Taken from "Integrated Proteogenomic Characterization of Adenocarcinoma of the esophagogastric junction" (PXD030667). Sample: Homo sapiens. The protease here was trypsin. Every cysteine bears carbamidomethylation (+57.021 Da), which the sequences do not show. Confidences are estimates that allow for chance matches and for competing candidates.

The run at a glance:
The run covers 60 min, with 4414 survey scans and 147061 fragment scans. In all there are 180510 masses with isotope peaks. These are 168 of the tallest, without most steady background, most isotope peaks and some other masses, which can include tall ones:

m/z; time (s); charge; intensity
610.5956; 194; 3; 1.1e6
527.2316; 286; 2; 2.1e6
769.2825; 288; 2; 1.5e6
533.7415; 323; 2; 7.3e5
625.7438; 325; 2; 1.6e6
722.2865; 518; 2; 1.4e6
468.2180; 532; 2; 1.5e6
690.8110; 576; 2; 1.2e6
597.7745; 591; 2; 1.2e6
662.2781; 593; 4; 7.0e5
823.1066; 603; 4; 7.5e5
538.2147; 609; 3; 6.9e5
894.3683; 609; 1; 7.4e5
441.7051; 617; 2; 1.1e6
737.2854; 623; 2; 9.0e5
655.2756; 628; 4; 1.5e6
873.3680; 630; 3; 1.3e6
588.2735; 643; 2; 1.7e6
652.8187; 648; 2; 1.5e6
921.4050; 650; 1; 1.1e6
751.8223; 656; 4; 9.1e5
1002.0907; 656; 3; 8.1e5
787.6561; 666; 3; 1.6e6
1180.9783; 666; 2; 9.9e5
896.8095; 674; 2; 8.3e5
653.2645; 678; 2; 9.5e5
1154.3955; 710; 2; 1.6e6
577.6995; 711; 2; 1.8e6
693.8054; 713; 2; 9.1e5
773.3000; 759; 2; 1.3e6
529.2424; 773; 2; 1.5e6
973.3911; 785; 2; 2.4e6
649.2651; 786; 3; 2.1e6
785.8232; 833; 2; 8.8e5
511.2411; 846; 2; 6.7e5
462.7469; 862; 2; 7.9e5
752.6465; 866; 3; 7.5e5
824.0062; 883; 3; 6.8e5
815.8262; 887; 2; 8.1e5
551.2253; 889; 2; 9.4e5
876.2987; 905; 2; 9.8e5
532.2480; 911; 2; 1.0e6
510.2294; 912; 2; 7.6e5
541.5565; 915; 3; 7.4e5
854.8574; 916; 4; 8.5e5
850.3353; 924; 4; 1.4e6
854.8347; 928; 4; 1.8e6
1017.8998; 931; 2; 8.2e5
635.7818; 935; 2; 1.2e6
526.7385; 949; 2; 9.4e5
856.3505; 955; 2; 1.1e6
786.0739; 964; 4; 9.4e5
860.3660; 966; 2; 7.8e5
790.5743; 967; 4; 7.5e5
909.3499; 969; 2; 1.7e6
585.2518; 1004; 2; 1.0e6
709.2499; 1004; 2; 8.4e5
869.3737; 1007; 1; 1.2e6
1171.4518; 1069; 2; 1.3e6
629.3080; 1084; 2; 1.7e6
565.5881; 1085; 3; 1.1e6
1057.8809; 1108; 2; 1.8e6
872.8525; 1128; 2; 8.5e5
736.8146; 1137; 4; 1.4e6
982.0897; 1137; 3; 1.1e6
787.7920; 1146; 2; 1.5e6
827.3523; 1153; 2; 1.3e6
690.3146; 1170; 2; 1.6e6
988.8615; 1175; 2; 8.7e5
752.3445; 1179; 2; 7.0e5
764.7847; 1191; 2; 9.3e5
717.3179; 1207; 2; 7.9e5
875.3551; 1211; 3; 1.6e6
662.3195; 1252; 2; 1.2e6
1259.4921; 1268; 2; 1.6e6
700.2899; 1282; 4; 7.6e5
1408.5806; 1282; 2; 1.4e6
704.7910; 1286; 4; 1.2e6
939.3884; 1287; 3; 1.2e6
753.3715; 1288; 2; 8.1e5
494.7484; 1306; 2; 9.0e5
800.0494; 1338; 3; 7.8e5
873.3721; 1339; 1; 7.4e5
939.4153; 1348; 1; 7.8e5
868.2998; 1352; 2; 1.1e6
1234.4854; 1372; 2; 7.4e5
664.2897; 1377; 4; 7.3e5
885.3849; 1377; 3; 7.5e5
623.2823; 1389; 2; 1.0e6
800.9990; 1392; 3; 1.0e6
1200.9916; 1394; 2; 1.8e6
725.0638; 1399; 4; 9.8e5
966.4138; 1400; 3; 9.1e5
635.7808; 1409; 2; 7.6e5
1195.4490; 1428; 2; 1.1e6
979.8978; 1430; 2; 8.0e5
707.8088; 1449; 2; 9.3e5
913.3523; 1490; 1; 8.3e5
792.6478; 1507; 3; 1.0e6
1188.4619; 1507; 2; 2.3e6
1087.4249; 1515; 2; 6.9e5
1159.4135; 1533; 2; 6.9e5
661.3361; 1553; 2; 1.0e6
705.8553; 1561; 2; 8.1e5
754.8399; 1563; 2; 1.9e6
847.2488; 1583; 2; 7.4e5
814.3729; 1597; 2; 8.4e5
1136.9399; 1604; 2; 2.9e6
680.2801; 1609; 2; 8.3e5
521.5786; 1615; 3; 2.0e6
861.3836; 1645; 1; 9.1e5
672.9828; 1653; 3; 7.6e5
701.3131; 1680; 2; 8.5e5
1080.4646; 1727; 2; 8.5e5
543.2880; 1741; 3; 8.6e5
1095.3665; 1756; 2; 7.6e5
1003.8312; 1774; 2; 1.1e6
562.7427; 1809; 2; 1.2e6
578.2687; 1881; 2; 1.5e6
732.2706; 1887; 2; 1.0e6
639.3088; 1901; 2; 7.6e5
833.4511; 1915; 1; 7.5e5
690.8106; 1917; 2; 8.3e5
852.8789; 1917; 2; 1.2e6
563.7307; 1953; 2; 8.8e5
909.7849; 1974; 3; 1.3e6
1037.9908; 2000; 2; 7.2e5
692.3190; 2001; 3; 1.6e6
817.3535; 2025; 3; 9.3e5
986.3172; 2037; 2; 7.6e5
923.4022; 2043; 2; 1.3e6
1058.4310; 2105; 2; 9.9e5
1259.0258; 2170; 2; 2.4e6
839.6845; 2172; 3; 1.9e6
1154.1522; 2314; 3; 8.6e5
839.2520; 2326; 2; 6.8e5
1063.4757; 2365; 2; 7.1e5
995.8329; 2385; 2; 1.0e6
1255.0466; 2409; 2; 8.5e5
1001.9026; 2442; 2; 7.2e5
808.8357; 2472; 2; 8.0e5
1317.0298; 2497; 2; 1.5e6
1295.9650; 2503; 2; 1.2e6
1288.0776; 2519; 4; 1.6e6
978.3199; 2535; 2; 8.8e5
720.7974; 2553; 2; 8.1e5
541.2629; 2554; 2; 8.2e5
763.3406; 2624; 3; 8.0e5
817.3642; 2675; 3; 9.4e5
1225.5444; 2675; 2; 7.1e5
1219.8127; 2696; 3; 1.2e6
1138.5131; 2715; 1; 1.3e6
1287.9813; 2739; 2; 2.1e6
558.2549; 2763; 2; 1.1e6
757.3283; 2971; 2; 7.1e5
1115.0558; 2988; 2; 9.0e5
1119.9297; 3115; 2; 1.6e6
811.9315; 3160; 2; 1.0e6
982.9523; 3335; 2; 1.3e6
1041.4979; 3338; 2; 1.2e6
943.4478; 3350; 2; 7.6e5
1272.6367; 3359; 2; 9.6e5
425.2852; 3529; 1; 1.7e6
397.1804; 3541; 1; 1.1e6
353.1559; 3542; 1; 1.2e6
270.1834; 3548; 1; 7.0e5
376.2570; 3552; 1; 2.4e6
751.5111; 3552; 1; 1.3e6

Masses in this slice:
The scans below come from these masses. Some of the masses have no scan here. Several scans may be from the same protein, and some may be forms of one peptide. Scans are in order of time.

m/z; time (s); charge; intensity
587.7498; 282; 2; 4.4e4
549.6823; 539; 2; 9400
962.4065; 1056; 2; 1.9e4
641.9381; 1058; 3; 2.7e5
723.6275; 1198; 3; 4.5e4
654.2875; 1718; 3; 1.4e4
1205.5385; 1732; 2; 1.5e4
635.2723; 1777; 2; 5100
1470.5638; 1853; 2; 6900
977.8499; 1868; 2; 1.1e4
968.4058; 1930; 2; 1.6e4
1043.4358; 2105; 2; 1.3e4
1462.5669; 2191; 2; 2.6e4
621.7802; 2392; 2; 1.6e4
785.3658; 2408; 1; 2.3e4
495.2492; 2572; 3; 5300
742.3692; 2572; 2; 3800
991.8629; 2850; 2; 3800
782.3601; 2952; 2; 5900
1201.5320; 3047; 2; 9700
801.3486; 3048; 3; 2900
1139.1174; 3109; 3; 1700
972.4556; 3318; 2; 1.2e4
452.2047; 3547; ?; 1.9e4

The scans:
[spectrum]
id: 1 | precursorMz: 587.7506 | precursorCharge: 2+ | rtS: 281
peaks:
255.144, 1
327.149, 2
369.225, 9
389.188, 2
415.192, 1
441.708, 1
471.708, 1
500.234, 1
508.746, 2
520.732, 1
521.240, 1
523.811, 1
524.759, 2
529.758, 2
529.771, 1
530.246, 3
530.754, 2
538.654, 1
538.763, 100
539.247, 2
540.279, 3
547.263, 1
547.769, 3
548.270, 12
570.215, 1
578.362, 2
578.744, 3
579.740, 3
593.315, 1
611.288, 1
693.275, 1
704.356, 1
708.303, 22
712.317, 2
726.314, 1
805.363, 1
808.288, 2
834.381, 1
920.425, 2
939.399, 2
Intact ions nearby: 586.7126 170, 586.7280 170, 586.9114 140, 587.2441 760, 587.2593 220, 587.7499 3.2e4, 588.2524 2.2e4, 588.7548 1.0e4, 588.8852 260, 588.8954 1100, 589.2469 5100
Suggested sequence: RSEEHS[Phospho]PPR
Estimated confidence: 60%
Alternative assignments: RS[Phospho]EEHSPPR (35%)
These differ only in where the modification sits.
Fragment ions, assuming the first: 369.225 y3 | 255.144 y2-NH3 | 704.356 y6-H3PO4 | 920.425 y8-H3PO4 | 708.303 b6-H3PO4 | 805.363 b7-H3PO4 | 538.763 p-H3PO4++ | 578.744 p-H2O++

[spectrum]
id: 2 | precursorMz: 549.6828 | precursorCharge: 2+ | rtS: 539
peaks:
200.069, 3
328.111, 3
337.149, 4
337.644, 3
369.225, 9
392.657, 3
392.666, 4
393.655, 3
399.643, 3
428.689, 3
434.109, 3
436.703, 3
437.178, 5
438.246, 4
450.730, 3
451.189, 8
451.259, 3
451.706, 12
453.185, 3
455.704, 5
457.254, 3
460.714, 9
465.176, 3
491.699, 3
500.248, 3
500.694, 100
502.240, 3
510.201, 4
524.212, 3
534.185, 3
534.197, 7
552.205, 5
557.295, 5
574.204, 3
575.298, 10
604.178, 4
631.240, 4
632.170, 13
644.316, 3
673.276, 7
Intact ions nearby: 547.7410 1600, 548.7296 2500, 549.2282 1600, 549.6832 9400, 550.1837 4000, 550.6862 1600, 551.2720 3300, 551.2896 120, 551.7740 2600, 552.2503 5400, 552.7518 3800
Suggested sequence: S[Phospho]EEHS[Phospho]PPR
Estimated confidence: 90%
Fragment ions: 369.225 y3 | 673.276 y5 | 337.149 y5++ | 438.246 y4-H3PO4 | 575.298 y5-H3PO4 | 392.657 y6-H2O++ | 328.111 b3-H3PO4 | 465.176 b4-H3PO4 | 632.170 b5-H3PO4 | 500.694 p-H3PO4++ | 434.109 int. EHS[Phospho]

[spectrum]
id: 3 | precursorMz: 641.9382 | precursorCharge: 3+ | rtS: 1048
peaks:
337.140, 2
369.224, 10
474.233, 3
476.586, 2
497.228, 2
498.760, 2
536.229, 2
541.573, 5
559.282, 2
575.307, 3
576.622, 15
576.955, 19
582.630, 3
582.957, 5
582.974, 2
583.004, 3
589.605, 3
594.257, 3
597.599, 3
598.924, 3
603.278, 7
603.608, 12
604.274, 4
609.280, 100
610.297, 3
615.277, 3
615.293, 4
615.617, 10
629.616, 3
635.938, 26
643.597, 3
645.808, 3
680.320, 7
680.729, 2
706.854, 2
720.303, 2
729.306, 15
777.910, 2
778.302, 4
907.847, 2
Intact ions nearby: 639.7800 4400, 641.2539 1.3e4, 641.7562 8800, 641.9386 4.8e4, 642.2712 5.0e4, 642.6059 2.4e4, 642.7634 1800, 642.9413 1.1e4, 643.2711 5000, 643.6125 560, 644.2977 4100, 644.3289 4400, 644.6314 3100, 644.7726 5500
Suggested sequence: EGDVLRRS[Phospho]EEHS[Phospho]PPR
Estimated confidence: 90%
Fragment ions: 369.224 y3 | 536.229 y4 | 337.140 y5++ | 541.573 y12+++ | 598.924 y14+++ | 497.228 b8++ | 778.302 b12++ | 575.307 y5-H3PO4 | 645.808 b11-H3PO4++ | 729.306 b12-H3PO4++ | 609.280 p-H3PO4+++ | 635.938 p-H2O+++

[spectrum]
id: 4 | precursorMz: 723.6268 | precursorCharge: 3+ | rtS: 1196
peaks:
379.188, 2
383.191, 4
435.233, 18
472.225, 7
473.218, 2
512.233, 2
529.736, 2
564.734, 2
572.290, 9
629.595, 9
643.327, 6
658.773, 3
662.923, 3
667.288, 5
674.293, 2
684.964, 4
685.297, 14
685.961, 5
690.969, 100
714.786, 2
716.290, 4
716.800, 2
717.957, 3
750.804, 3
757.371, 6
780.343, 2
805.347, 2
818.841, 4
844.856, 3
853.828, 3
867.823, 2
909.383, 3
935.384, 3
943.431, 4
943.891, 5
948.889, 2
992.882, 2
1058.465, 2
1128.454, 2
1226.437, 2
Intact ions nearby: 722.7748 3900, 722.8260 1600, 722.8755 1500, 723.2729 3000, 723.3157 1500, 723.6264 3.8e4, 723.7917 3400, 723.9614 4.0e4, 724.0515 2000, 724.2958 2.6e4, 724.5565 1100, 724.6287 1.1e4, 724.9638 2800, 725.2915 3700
Suggested sequence: ALS[Phospho]EEKDEEDGENAHPYR
Estimated confidence: 99%
Fragment ions: 435.233 y3 | 572.290 y4 | 643.327 y5 | 757.371 y6 | 379.188 y6++ | 943.431 y8 | 472.225 y8++ | 1058.465 y9 | 529.736 y9++ | 658.773 y11++ | 716.290 y12++ | 780.343 y13++ | 844.856 y14++ | 909.383 y15++ | 992.882 y16++ | 1226.437 b10 | 867.823 b15++ | 943.891 y16-H3PO4++ | 383.191 b4-H3PO4 | 512.233 b5-H3PO4 | 1128.454 b10-H3PO4 | 564.734 b10-H3PO4++ | 714.786 b13-H3PO4++ | 818.841 b15-H3PO4++ | 948.889 b17-H3PO4++ | 690.969 p-H3PO4+++ | 717.957 p-NH3+++

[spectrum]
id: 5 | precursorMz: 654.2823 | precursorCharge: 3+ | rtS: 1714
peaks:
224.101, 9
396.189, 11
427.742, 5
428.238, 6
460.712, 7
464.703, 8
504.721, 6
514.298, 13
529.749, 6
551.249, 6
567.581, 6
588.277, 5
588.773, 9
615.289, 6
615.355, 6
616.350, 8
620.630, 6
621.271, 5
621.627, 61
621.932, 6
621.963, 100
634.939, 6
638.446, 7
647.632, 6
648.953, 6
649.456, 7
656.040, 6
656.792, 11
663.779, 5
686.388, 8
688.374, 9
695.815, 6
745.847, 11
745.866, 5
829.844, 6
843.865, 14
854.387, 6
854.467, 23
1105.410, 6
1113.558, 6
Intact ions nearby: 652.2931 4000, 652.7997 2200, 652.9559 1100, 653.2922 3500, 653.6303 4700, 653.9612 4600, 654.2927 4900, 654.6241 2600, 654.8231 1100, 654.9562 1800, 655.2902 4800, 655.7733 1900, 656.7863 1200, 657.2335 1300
Suggested sequence: RFSEERDPELS[Phospho]TVCR
Estimated confidence: 40%
Alternative assignments: RFSEERDPELST[Phospho]VCR (20%); something else (40%)
These differ only in where the modification sits.
Fragment ions, assuming the first: 656.792 y10++ | 460.712 b7++ | 529.749 y9-H3PO4++ | 621.627 p-H3PO4+++ | 621.963 p-H3PO4+++ M+1

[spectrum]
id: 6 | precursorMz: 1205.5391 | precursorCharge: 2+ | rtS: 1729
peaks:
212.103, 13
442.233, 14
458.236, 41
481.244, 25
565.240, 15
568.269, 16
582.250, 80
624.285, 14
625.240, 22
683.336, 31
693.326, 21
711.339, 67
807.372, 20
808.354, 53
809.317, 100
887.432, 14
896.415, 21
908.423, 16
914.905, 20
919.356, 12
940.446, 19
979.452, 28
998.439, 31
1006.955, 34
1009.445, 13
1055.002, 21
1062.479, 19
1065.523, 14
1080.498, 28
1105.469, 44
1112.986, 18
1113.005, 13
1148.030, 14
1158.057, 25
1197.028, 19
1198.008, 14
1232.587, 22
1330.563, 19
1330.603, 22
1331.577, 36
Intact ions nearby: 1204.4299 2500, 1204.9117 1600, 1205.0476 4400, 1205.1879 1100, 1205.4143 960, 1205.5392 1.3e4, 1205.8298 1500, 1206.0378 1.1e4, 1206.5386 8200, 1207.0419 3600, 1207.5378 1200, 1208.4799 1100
Suggested sequence: GGAPDPSPGATATPGAPAQPSS[Phospho]PDAR
Estimated confidence: 85%
Alternative assignments: GGAPDPSPGATATPGAPAQPS[Phospho]SPDAR (5%)
These differ only in where the modification sits.
Fragment ions, assuming the first: 458.236 y4 | 625.240 y5 | 809.317 y7 | 1105.469 y10 | 1330.563 y13 | 914.905 y19++ | 1006.955 y21++ | 1113.005 y23++ | 582.250 b7 | 807.372 b10 | 908.423 b11 | 979.452 b12 | 1080.498 b13 | 711.339 y7-H3PO4 | 919.356 y8-H2O | 1232.587 y13-H3PO4 | 998.439 y21-NH3++ | 1062.479 b13-H2O | 1197.028 p-NH3++ | 481.244 int. PAQPS

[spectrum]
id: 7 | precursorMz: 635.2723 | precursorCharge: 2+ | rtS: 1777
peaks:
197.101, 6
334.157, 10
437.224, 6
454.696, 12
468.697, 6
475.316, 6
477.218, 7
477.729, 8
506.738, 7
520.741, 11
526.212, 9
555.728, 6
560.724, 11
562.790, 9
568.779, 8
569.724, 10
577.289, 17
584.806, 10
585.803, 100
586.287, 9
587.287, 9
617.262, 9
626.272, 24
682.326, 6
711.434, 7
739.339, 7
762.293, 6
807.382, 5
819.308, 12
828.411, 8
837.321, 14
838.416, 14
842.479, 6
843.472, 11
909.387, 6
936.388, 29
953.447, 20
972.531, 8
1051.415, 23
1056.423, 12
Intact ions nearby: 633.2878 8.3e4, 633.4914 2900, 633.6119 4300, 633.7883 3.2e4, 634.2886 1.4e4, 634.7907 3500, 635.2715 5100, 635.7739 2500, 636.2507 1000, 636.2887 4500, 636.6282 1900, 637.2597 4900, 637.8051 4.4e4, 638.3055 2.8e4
Suggested sequence: GRPGS[Phospho]GTSGVDSL
Estimated confidence: 80%
Alternative assignments: GRPGSGT[Phospho]SGVDSL (10%)
These differ only in where the modification sits.
Fragment ions, assuming the first: 334.157 y3 | 1056.423 y11 | 837.321 b9 | 936.388 b10 | 468.697 b10++ | 1051.415 b11 | 526.212 b11++ | 569.724 b12++ | 197.101 b2-NH3 | 437.224 b5-H3PO4 | 682.326 b8-H3PO4 | 762.293 b8-H2O | 739.339 b9-H3PO4 | 819.308 b9-H2O | 838.416 b10-H3PO4 | 953.447 b11-H3PO4 | 477.218 b11-H3PO4++ | 520.741 b12-H3PO4++ | 560.724 b12-H2O++ | 586.287 p-H3PO4++ | 626.272 p-H2O++

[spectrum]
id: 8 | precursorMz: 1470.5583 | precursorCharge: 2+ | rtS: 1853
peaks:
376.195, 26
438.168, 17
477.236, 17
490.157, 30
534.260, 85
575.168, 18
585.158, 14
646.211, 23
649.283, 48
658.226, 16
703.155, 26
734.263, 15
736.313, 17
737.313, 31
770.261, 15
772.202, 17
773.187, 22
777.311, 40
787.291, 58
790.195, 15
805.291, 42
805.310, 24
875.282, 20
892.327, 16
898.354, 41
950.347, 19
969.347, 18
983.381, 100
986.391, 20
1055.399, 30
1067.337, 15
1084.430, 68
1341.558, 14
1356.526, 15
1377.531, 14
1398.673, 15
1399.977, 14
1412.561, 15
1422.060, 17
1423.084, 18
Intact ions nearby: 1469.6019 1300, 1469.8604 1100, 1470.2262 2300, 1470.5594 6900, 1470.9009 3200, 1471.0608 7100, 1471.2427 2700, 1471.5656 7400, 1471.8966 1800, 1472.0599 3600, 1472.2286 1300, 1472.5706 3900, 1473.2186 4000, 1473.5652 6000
Suggested sequence: ASDSM[Oxidation]DSLYSGQSSS[Phospho]SGITSCSDGTSNR
Estimated confidence: 45%
Alternative assignments: ASDSM[Oxidation]DSLYSGQSS[Phospho]SSGITSCSDGTSNR (20%); ASDSM[Oxidation]DSLYSGQS[Phospho]SSSGITSCSDGTSNR (10%); something else (25%)
These differ only in where the modification sits.
Fragment ions, assuming the first: 376.195 y3 | 477.236 y4 | 534.260 y5 | 649.283 y6 | 736.313 y7 | 983.381 y9 | 1084.430 y10 | 1341.558 y13 | 986.391 b9 | 969.347 y19-NH3++ | 490.157 b5-H2O | 805.310 b8-H2O | 1055.399 b10-H2O

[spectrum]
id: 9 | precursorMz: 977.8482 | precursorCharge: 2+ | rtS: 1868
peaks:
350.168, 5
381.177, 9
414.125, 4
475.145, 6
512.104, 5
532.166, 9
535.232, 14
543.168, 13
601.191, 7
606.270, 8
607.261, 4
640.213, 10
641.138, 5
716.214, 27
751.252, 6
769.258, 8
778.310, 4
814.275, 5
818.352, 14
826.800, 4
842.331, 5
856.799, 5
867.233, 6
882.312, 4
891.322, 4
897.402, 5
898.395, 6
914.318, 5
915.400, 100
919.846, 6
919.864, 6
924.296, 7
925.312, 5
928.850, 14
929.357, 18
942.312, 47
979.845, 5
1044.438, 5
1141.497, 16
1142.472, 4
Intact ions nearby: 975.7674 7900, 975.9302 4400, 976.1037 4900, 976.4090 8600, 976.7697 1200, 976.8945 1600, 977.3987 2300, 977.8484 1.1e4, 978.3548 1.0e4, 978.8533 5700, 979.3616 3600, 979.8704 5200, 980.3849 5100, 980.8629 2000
Suggested sequence: [Acetyl]-MEGDGS[Phospho]DPEPPDAGEDSK
Estimated confidence: 99%
Fragment ions: 535.232 y5 | 606.270 y6 | 818.352 y8 | 915.400 y9 | 1044.438 y10 | 1141.497 y11 | 826.800 y16++ | 891.322 y17++ | 475.145 b4 | 532.166 b5 | 897.402 y9-H2O | 842.331 y17-H3PO4++ | 882.312 y17-H2O++ | 601.191 b6-H3PO4 | 716.214 b7-H3PO4 | 942.312 b9-H3PO4 | 928.850 p-H3PO4++ | 381.177 int. PPDA | 929.357 p-H3PO4++ M+1

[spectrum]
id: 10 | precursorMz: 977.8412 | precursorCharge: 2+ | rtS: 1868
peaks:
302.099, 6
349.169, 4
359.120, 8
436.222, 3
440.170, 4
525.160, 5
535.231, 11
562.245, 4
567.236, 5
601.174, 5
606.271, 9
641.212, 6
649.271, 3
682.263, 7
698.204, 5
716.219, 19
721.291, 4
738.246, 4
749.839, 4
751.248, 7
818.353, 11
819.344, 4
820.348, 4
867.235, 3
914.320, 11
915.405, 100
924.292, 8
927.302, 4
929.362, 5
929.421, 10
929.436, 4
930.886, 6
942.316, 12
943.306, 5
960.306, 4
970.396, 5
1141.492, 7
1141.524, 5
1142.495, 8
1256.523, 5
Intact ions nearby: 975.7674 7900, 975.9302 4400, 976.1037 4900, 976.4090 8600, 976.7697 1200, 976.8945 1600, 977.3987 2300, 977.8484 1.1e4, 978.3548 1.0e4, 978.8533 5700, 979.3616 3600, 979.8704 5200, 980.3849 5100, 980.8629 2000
The same precursor as scan 9 and at about the same time. Recurring here: scan 9's y5, y6, y8, y9 and y11.
Suggested sequence: [Acetyl]-MEGDGS[Phospho]DPEPPDAGEDSK
Estimated confidence: 90%
Fragment ions: 349.169 y3 | 535.231 y5 | 606.271 y6 | 721.291 y7 | 818.353 y8 | 915.405 y9 | 1141.492 y11 | 1256.523 y12 | 562.245 y11-H2O++ | 716.219 b7-H3PO4 | 942.316 b9-H3PO4 | 359.120 int. EGDG | 567.236 int. PPDAGE | 1142.495 y11 M+1

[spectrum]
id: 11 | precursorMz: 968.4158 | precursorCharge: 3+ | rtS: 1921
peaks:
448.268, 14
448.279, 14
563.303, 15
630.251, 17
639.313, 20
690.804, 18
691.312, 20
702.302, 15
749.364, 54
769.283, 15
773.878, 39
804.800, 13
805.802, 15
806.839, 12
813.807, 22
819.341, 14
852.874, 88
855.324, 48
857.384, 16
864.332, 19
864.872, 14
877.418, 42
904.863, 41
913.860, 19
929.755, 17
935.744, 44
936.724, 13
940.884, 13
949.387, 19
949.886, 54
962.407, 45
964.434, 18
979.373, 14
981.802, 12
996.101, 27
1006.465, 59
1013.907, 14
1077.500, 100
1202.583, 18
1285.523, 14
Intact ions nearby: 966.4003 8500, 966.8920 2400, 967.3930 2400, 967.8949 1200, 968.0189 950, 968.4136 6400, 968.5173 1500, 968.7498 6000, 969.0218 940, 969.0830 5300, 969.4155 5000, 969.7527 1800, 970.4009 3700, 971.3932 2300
Suggested sequence: TTDEGAKN[Deamidated]NEES[Phospho]PTATVAEQGEDITSK
Estimated confidence: 50%
Alternative assignments: TTDEGAKNN[Deamidated]EES[Phospho]PTATVAEQGEDITSK (35%)
Fragment ions, assuming the first: 448.279 y4 | 563.303 y5 | 749.364 y7 | 877.418 y8 | 1006.465 y9 | 1077.500 y10 | 639.313 y12++ | 773.878 y15++ | 857.384 y16++ | 813.807 b15++ | 864.332 b16++ | 913.860 b17++ | 949.387 b18++ | 1013.907 b19++ | 630.251 b12-H3PO4++ | 769.283 b14-H2O++ | 804.800 b15-H2O++ | 855.324 b16-H2O++ | 864.872 b17-H3PO4++ | 904.863 b17-H2O++ | 940.884 b18-NH3++ | 935.744 p-H3PO4+++ | 962.407 p-H2O+++

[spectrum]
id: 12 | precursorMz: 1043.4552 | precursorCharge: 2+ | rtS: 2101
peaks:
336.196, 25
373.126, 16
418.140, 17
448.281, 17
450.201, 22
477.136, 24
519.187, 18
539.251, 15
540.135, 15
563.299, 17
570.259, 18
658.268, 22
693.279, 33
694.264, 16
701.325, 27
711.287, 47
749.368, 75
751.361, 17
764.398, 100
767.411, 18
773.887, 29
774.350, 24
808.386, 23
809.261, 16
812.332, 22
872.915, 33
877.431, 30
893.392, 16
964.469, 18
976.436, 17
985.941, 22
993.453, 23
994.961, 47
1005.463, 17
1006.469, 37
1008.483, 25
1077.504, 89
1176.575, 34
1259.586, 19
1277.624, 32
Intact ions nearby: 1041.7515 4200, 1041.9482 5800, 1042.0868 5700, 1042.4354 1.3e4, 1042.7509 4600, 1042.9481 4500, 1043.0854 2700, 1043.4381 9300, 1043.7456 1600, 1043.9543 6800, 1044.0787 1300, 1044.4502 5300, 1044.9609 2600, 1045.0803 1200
Suggested sequence: NEES[Phospho]PTATVAEQGEDITSK
Estimated confidence: 99%
Fragment ions: 448.281 y4 | 563.299 y5 | 749.368 y7 | 877.431 y8 | 1006.469 y9 | 1077.504 y10 | 539.251 y10++ | 1176.575 y11 | 1277.624 y12 | 773.887 y15++ | 540.135 b4 | 809.261 b7 | 808.386 y16-H3PO4++ | 872.915 y17-H3PO4++ | 711.287 b7-H3PO4 | 812.332 b8-H3PO4

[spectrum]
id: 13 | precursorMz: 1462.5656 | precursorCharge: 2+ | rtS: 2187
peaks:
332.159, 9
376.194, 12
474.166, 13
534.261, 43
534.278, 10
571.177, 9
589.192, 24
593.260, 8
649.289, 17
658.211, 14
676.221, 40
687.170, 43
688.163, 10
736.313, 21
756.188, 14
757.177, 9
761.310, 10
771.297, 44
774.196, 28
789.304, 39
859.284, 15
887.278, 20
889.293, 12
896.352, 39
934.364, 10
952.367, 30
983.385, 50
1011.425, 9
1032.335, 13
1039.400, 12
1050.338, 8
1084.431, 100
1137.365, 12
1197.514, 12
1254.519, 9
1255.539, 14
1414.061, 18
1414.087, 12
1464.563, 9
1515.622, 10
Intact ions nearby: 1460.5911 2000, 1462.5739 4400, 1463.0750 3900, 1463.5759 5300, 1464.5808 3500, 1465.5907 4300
Suggested sequence: ASDS[Phospho]MDSLYSGQSSSSGITSCSDGTSNR
Estimated confidence: 55%
Alternative assignments: AS[Phospho]DSMDSLYSGQSSSSGITSCSDGTSNR (35%); ASDSMDS[Phospho]LYSGQSSSSGITSCSDGTSNR (5%)
These differ only in where the modification sits.
Fragment ions, assuming the first: 376.194 y3 | 534.261 y5 | 649.289 y6 | 736.313 y7 | 896.352 y8 | 983.385 y9 | 1084.431 y10 | 1197.514 y11 | 1254.519 y12 | 1515.622 y15 | 687.170 b6 | 774.196 b7 | 887.278 b8 | 1050.338 b9 | 1137.365 b10 | 474.166 b5-H3PO4 | 589.192 b6-H3PO4 | 676.221 b7-H3PO4 | 756.188 b7-H2O | 789.304 b8-H3PO4 | 952.367 b9-H3PO4 | 1032.335 b9-H2O | 1039.400 b10-H3PO4 | 859.284 a8

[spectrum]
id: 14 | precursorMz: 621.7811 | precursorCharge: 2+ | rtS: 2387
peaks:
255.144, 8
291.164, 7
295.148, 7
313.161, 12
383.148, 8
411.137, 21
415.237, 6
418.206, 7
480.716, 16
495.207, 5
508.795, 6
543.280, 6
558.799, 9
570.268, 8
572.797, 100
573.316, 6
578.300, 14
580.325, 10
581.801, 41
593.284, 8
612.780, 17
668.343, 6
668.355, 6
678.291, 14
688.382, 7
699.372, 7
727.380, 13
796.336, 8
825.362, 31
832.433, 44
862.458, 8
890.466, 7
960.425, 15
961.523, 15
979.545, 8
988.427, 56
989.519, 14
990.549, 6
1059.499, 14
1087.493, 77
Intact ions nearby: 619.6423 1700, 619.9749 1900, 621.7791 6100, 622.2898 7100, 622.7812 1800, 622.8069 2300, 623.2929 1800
Suggested sequence: SRS[Phospho]PLGFYVH
Estimated confidence: 98%
Fragment ions: 255.144 y2 | 418.206 y3 | 832.433 y7 | 411.137 b3 | 678.291 b6 | 825.362 b7 | 988.427 b8 | 1087.493 b9 | 313.161 b3-H3PO4 | 727.380 b7-H3PO4 | 989.519 b9-H3PO4 | 960.425 a8 | 1059.499 a9 | 572.797 p-H3PO4++ | 612.780 p-H2O++

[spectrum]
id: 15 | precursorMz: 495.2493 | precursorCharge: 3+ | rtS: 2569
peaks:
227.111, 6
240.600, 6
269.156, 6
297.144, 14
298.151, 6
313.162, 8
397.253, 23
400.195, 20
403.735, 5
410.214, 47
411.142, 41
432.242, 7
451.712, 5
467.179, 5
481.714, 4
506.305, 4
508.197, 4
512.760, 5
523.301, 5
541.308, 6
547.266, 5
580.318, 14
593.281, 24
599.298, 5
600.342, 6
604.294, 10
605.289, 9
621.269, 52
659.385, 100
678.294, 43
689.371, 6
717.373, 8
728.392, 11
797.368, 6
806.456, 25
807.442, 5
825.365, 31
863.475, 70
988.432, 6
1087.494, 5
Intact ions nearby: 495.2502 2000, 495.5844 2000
Against scan 14, this peptide measures about 241.18 Da heavier. Recurring here: scan 14's b3, b6, b7, b8 and b9. Moved by the same mass: scan 14's y3 to 659.385 (y5 here).
Suggested sequence: SRS[Phospho]PLGFYVHLK
Estimated confidence: 95%
Fragment ions: 397.253 y3 | 659.385 y5 | 806.456 y6 | 403.735 y6++ | 863.475 y7 | 432.242 y7++ | 411.142 b3 | 508.197 b4 | 621.269 b5 | 678.294 b6 | 825.365 b7 | 988.432 b8 | 1087.494 b9 | 227.111 b2-NH3 | 313.162 b3-H3PO4 | 410.214 b4-H3PO4 | 523.301 b5-H3PO4 | 580.318 b6-H3PO4 | 593.281 a5 | 797.368 a7 | 400.195 int. YVH | 547.266 int. FYVH

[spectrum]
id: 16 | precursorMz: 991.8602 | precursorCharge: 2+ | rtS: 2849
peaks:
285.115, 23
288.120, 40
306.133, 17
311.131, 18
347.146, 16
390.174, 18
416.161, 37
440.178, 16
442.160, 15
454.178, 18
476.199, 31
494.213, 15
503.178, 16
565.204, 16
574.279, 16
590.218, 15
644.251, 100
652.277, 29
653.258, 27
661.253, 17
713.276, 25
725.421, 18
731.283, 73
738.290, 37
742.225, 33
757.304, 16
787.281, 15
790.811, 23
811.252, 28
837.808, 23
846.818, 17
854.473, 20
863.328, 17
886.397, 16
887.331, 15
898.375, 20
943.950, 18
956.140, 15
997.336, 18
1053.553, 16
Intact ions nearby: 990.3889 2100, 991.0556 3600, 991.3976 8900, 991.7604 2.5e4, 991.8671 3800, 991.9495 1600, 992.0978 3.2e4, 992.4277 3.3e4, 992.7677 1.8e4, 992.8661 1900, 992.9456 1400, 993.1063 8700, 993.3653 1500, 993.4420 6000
Suggested sequence: SGAMS[Phospho]PMSWNSDASTSEAS
Estimated confidence: 80%
Alternative assignments: S[Phospho]GAMSPMSWNSDASTSEAS (5%)
These differ only in where the modification sits.
Fragment ions, assuming the first: 306.133 y3 | 494.213 y5 | 652.277 y7 | 742.225 b7 | 288.120 y3-H2O | 476.199 y5-H2O | 416.161 b5-H3PO4 | 644.251 b7-H3PO4 | 731.283 b8-H3PO4 | 811.252 b8-H2O | 997.336 b9-H2O

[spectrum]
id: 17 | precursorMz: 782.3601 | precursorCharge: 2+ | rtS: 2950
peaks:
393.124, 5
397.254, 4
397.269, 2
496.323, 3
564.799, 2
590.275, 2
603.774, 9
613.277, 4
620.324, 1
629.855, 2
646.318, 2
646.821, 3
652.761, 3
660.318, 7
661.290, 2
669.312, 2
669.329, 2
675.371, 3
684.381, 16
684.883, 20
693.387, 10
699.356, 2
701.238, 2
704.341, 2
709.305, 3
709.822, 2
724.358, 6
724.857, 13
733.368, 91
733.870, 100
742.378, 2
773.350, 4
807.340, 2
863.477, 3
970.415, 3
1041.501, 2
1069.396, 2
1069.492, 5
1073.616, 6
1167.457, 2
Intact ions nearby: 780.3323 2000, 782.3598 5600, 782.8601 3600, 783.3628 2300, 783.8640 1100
Against scan 15, this peptide measures about 79.98 Da heavier. Recurring here: that scan's y3 and y7. Shifted by that mass: scan 15's b5 to 701.238, b9 to 1167.457.
Suggested sequence: S[Phospho]RS[Phospho]PLGFYVHLK
Estimated confidence: 99%
Fragment ions: 397.254 y3 | 496.323 y4 | 863.477 y7 | 1073.616 y9 | 701.238 b5 | 1167.457 b9 | 652.761 b10++ | 709.305 b11++ | 393.124 b3-H3PO4 | 807.340 b7-H3PO4 | 970.415 b8-H3PO4 | 1069.492 b9-H3PO4 | 603.774 b10-H3PO4++ | 660.318 b11-H3PO4++ | 733.368 p-H3PO4++ | 773.350 p-H2O++ | 733.870 p-H3PO4++ M+1

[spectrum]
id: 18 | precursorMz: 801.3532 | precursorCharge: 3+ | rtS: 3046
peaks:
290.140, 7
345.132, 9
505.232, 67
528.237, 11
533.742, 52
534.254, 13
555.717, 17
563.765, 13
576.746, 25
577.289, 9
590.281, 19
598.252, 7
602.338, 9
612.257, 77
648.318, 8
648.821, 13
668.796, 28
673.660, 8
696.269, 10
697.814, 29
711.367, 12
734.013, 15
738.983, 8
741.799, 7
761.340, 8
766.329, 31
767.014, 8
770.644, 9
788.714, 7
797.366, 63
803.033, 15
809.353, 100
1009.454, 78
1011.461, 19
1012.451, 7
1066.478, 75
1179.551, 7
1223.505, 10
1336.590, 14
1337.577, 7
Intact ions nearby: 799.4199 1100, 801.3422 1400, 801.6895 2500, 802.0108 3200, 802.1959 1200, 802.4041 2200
Suggested sequence: TGS[Phospho]RDVIPMDALGPDGYSTVDR
Estimated confidence: 65%
Alternative assignments: T[Phospho]GSRDVIPMDALGPDGYSTVDR (20%)
These differ only in where the modification sits.
Fragment ions, assuming the first: 577.289 y5 | 797.366 y7 | 1009.454 y9 | 505.232 y9++ | 1066.478 y10 | 533.742 y10++ | 1179.551 y11 | 590.281 y11++ | 696.269 b6 | 809.353 b7 | 576.746 b10++ | 1223.505 b11 | 612.257 b11++ | 1336.590 b12 | 668.796 b12++ | 711.367 b7-H3PO4 | 648.318 b13-H3PO4++

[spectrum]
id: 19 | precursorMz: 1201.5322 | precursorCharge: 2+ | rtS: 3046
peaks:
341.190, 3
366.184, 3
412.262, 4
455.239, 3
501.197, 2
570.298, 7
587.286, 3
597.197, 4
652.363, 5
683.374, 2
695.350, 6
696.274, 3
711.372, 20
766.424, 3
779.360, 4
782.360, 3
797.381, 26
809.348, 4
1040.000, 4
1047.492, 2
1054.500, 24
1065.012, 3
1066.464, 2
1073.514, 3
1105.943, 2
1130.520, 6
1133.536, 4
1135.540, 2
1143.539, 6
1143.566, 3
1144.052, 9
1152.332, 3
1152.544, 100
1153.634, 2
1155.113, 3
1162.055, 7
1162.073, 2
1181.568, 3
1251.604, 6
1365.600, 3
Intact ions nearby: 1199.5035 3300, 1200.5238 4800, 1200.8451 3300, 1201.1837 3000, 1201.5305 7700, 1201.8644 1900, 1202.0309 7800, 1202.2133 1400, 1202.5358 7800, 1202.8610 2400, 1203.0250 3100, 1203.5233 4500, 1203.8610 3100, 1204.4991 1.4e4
Suggested sequence: TGS[Phospho]RDVIPMDALGPDGYSTVDR
Estimated confidence: 80%
Alternative assignments: T[Phospho]GSRDVIPMDALGPDGYSTVDR (10%)
These differ only in where the modification sits.
Fragment ions, assuming the first: 797.381 y7 | 1066.464 y10 | 1365.600 y13 | 597.197 b5 | 696.274 b6 | 809.348 b7 | 779.360 y7-H2O | 1073.514 y20-H3PO4++ | 711.372 b7-H3PO4 | 1054.500 b10-H3PO4 | 1105.943 b21-NH3++ | 1152.544 p-H3PO4++

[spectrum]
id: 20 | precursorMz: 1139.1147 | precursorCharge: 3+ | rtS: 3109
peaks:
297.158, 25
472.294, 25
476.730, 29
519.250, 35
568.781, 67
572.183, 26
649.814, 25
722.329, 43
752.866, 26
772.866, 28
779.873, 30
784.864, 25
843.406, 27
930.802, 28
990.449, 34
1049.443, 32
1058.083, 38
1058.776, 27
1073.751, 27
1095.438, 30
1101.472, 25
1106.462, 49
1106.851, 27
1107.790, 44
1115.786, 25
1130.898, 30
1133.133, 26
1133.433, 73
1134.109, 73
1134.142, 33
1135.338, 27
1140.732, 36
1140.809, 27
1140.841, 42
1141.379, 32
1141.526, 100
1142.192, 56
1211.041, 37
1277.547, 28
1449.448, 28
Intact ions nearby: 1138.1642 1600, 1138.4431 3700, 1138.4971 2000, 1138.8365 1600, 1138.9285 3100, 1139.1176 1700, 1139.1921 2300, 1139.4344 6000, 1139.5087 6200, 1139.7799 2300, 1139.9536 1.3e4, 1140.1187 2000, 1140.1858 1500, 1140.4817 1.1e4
Suggested sequence: EDEES[Phospho]NEGDSDDTDLQIFCVSCGHPINPR
Estimated confidence: 25%
Alternative assignments: EDEESNEGDS[Phospho]DDTDLQIFCVSCGHPINPR (20%); EDEESNEGDSDDTDLQIFCVS[Phospho]CGHPINPR (10%); EDEESNEGDSDDT[Phospho]DLQIFCVSCGHPINPR (5%); something else (40%)
These differ only in where the modification sits.
Fragment ions, assuming the first: 519.250 y9++ | 568.781 y10++ | 722.329 y12++ | 572.183 b5-H3PO4 | 1106.462 p-H3PO4+++ | 1133.133 p-H2O+++ | 1133.433 p-NH3+++

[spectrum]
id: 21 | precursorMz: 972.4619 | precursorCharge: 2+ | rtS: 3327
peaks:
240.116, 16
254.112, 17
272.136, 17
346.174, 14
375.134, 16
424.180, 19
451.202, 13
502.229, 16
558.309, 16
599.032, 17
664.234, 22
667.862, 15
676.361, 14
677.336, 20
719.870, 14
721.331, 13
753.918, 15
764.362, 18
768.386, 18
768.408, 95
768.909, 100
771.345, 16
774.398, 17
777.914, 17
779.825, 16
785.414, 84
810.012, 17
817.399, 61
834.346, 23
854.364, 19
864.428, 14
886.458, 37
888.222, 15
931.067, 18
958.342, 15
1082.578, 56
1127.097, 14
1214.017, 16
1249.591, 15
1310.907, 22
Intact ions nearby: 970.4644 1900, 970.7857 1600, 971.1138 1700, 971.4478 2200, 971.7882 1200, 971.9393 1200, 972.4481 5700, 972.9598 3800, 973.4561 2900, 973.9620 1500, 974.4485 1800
Suggested sequence: YFPSSLS[Phospho]PVTPSESLPR
Estimated confidence: 80%
Alternative assignments: YFPSS[Phospho]LSPVTPSESLPR (10%)
These differ only in where the modification sits.
Fragment ions, assuming the first: 785.414 y7 | 886.458 y8 | 1082.578 y10 | 1249.591 y11 | 817.399 y15++ | 768.386 y7-NH3 | 676.361 y13-H3PO4++ | 719.870 y14-H3PO4++ | 768.408 y15-H3PO4++ | 677.336 b6-H2O | 764.362 b7-H3PO4 | 768.909 y15-H3PO4++ M+1

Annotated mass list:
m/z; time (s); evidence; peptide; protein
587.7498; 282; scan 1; RSEEHS[Phospho]PPR (site uncertain); RBM12B
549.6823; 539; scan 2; S[Phospho]EEHS[Phospho]PPR; RBM12B
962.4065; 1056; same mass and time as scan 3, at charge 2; EGDVLRRS[Phospho]EEHS[Phospho]PPR; RBM12B
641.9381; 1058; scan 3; EGDVLRRS[Phospho]EEHS[Phospho]PPR; RBM12B
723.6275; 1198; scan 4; ALS[Phospho]EEKDEEDGENAHPYR; SAMSN1
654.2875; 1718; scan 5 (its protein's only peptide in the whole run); RFSEERDPELS[Phospho]TVCR (only a guess); DTWD2, if the peptide is right (rests on one peptide)
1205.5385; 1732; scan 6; GGAPDPSPGATATPGAPAQPSS[Phospho]PDAR (site uncertain); ZBTB7A
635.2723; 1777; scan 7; GRPGS[Phospho]GTSGVDSL (site uncertain); RBM12B
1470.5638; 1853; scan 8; ASDSM[Oxidation]DSLYSGQSSS[Phospho]SGITSCSDGTSNR (only a guess); SAMSN1, if the peptide is right
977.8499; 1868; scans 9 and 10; [Acetyl]-MEGDGS[Phospho]DPEPPDAGEDSK; CXXC1
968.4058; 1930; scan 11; TTDEGAKN[Deamidated]NEES[Phospho]PTATVAEQGEDITSK (uncertain); FKBP5
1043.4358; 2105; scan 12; NEES[Phospho]PTATVAEQGEDITSK; FKBP5
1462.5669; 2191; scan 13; ASDS[Phospho]MDSLYSGQSSSSGITSCSDGTSNR (site uncertain); SAMSN1
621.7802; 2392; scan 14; SRS[Phospho]PLGFYVH; RBM12B
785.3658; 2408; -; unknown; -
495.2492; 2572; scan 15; SRS[Phospho]PLGFYVHLK; RBM12B
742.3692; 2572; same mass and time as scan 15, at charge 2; SRS[Phospho]PLGFYVHLK; RBM12B
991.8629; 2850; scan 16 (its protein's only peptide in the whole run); SGAMS[Phospho]PMSWNSDASTSEAS (site uncertain); FADD (rests on one peptide)
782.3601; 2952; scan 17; S[Phospho]RS[Phospho]PLGFYVHLK; RBM12B
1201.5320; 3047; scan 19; TGS[Phospho]RDVIPMDALGPDGYSTVDR (site uncertain); ARVCF
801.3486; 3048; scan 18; TGS[Phospho]RDVIPMDALGPDGYSTVDR (site uncertain); ARVCF
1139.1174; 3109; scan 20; EDEES[Phospho]NEGDSDDTDLQIFCVSCGHPINPR (only a guess); CXXC1, if the peptide is right
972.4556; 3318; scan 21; YFPSSLS[Phospho]PVTPSESLPR (site uncertain); CXXC1
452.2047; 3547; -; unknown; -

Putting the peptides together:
- Scans 1, 2, 3, 7, 14, 15 and 17: 6 peptides of RNA-binding protein 12B (RBM12B, Q8IXT5). These scans cover residues 94-106, 243-257 and 278-289 of its 1001 residues.
- Scans 4 and 13: 2 peptides of SAM domain-containing protein SAMSN-1 (SAMSN1, Q9NSI8). These scans cover residues 88-105 and 122-149 of its 373 residues. Scan 8 may belong here too.
- Scans 9, 10 and 21: 2 peptides of CXXC-type zinc finger protein 1 (CXXC1, Q9P0U4). These scans cover residues 1-18 and 218-234 of its 656 residues. Scan 20 may belong here too.
- Scans 11 and 12: 2 peptides of Peptidyl-prolyl cis-trans isomerase FKBP5 (FKBP5, Q13451). These scans cover residues 2-28 of its 457 residues.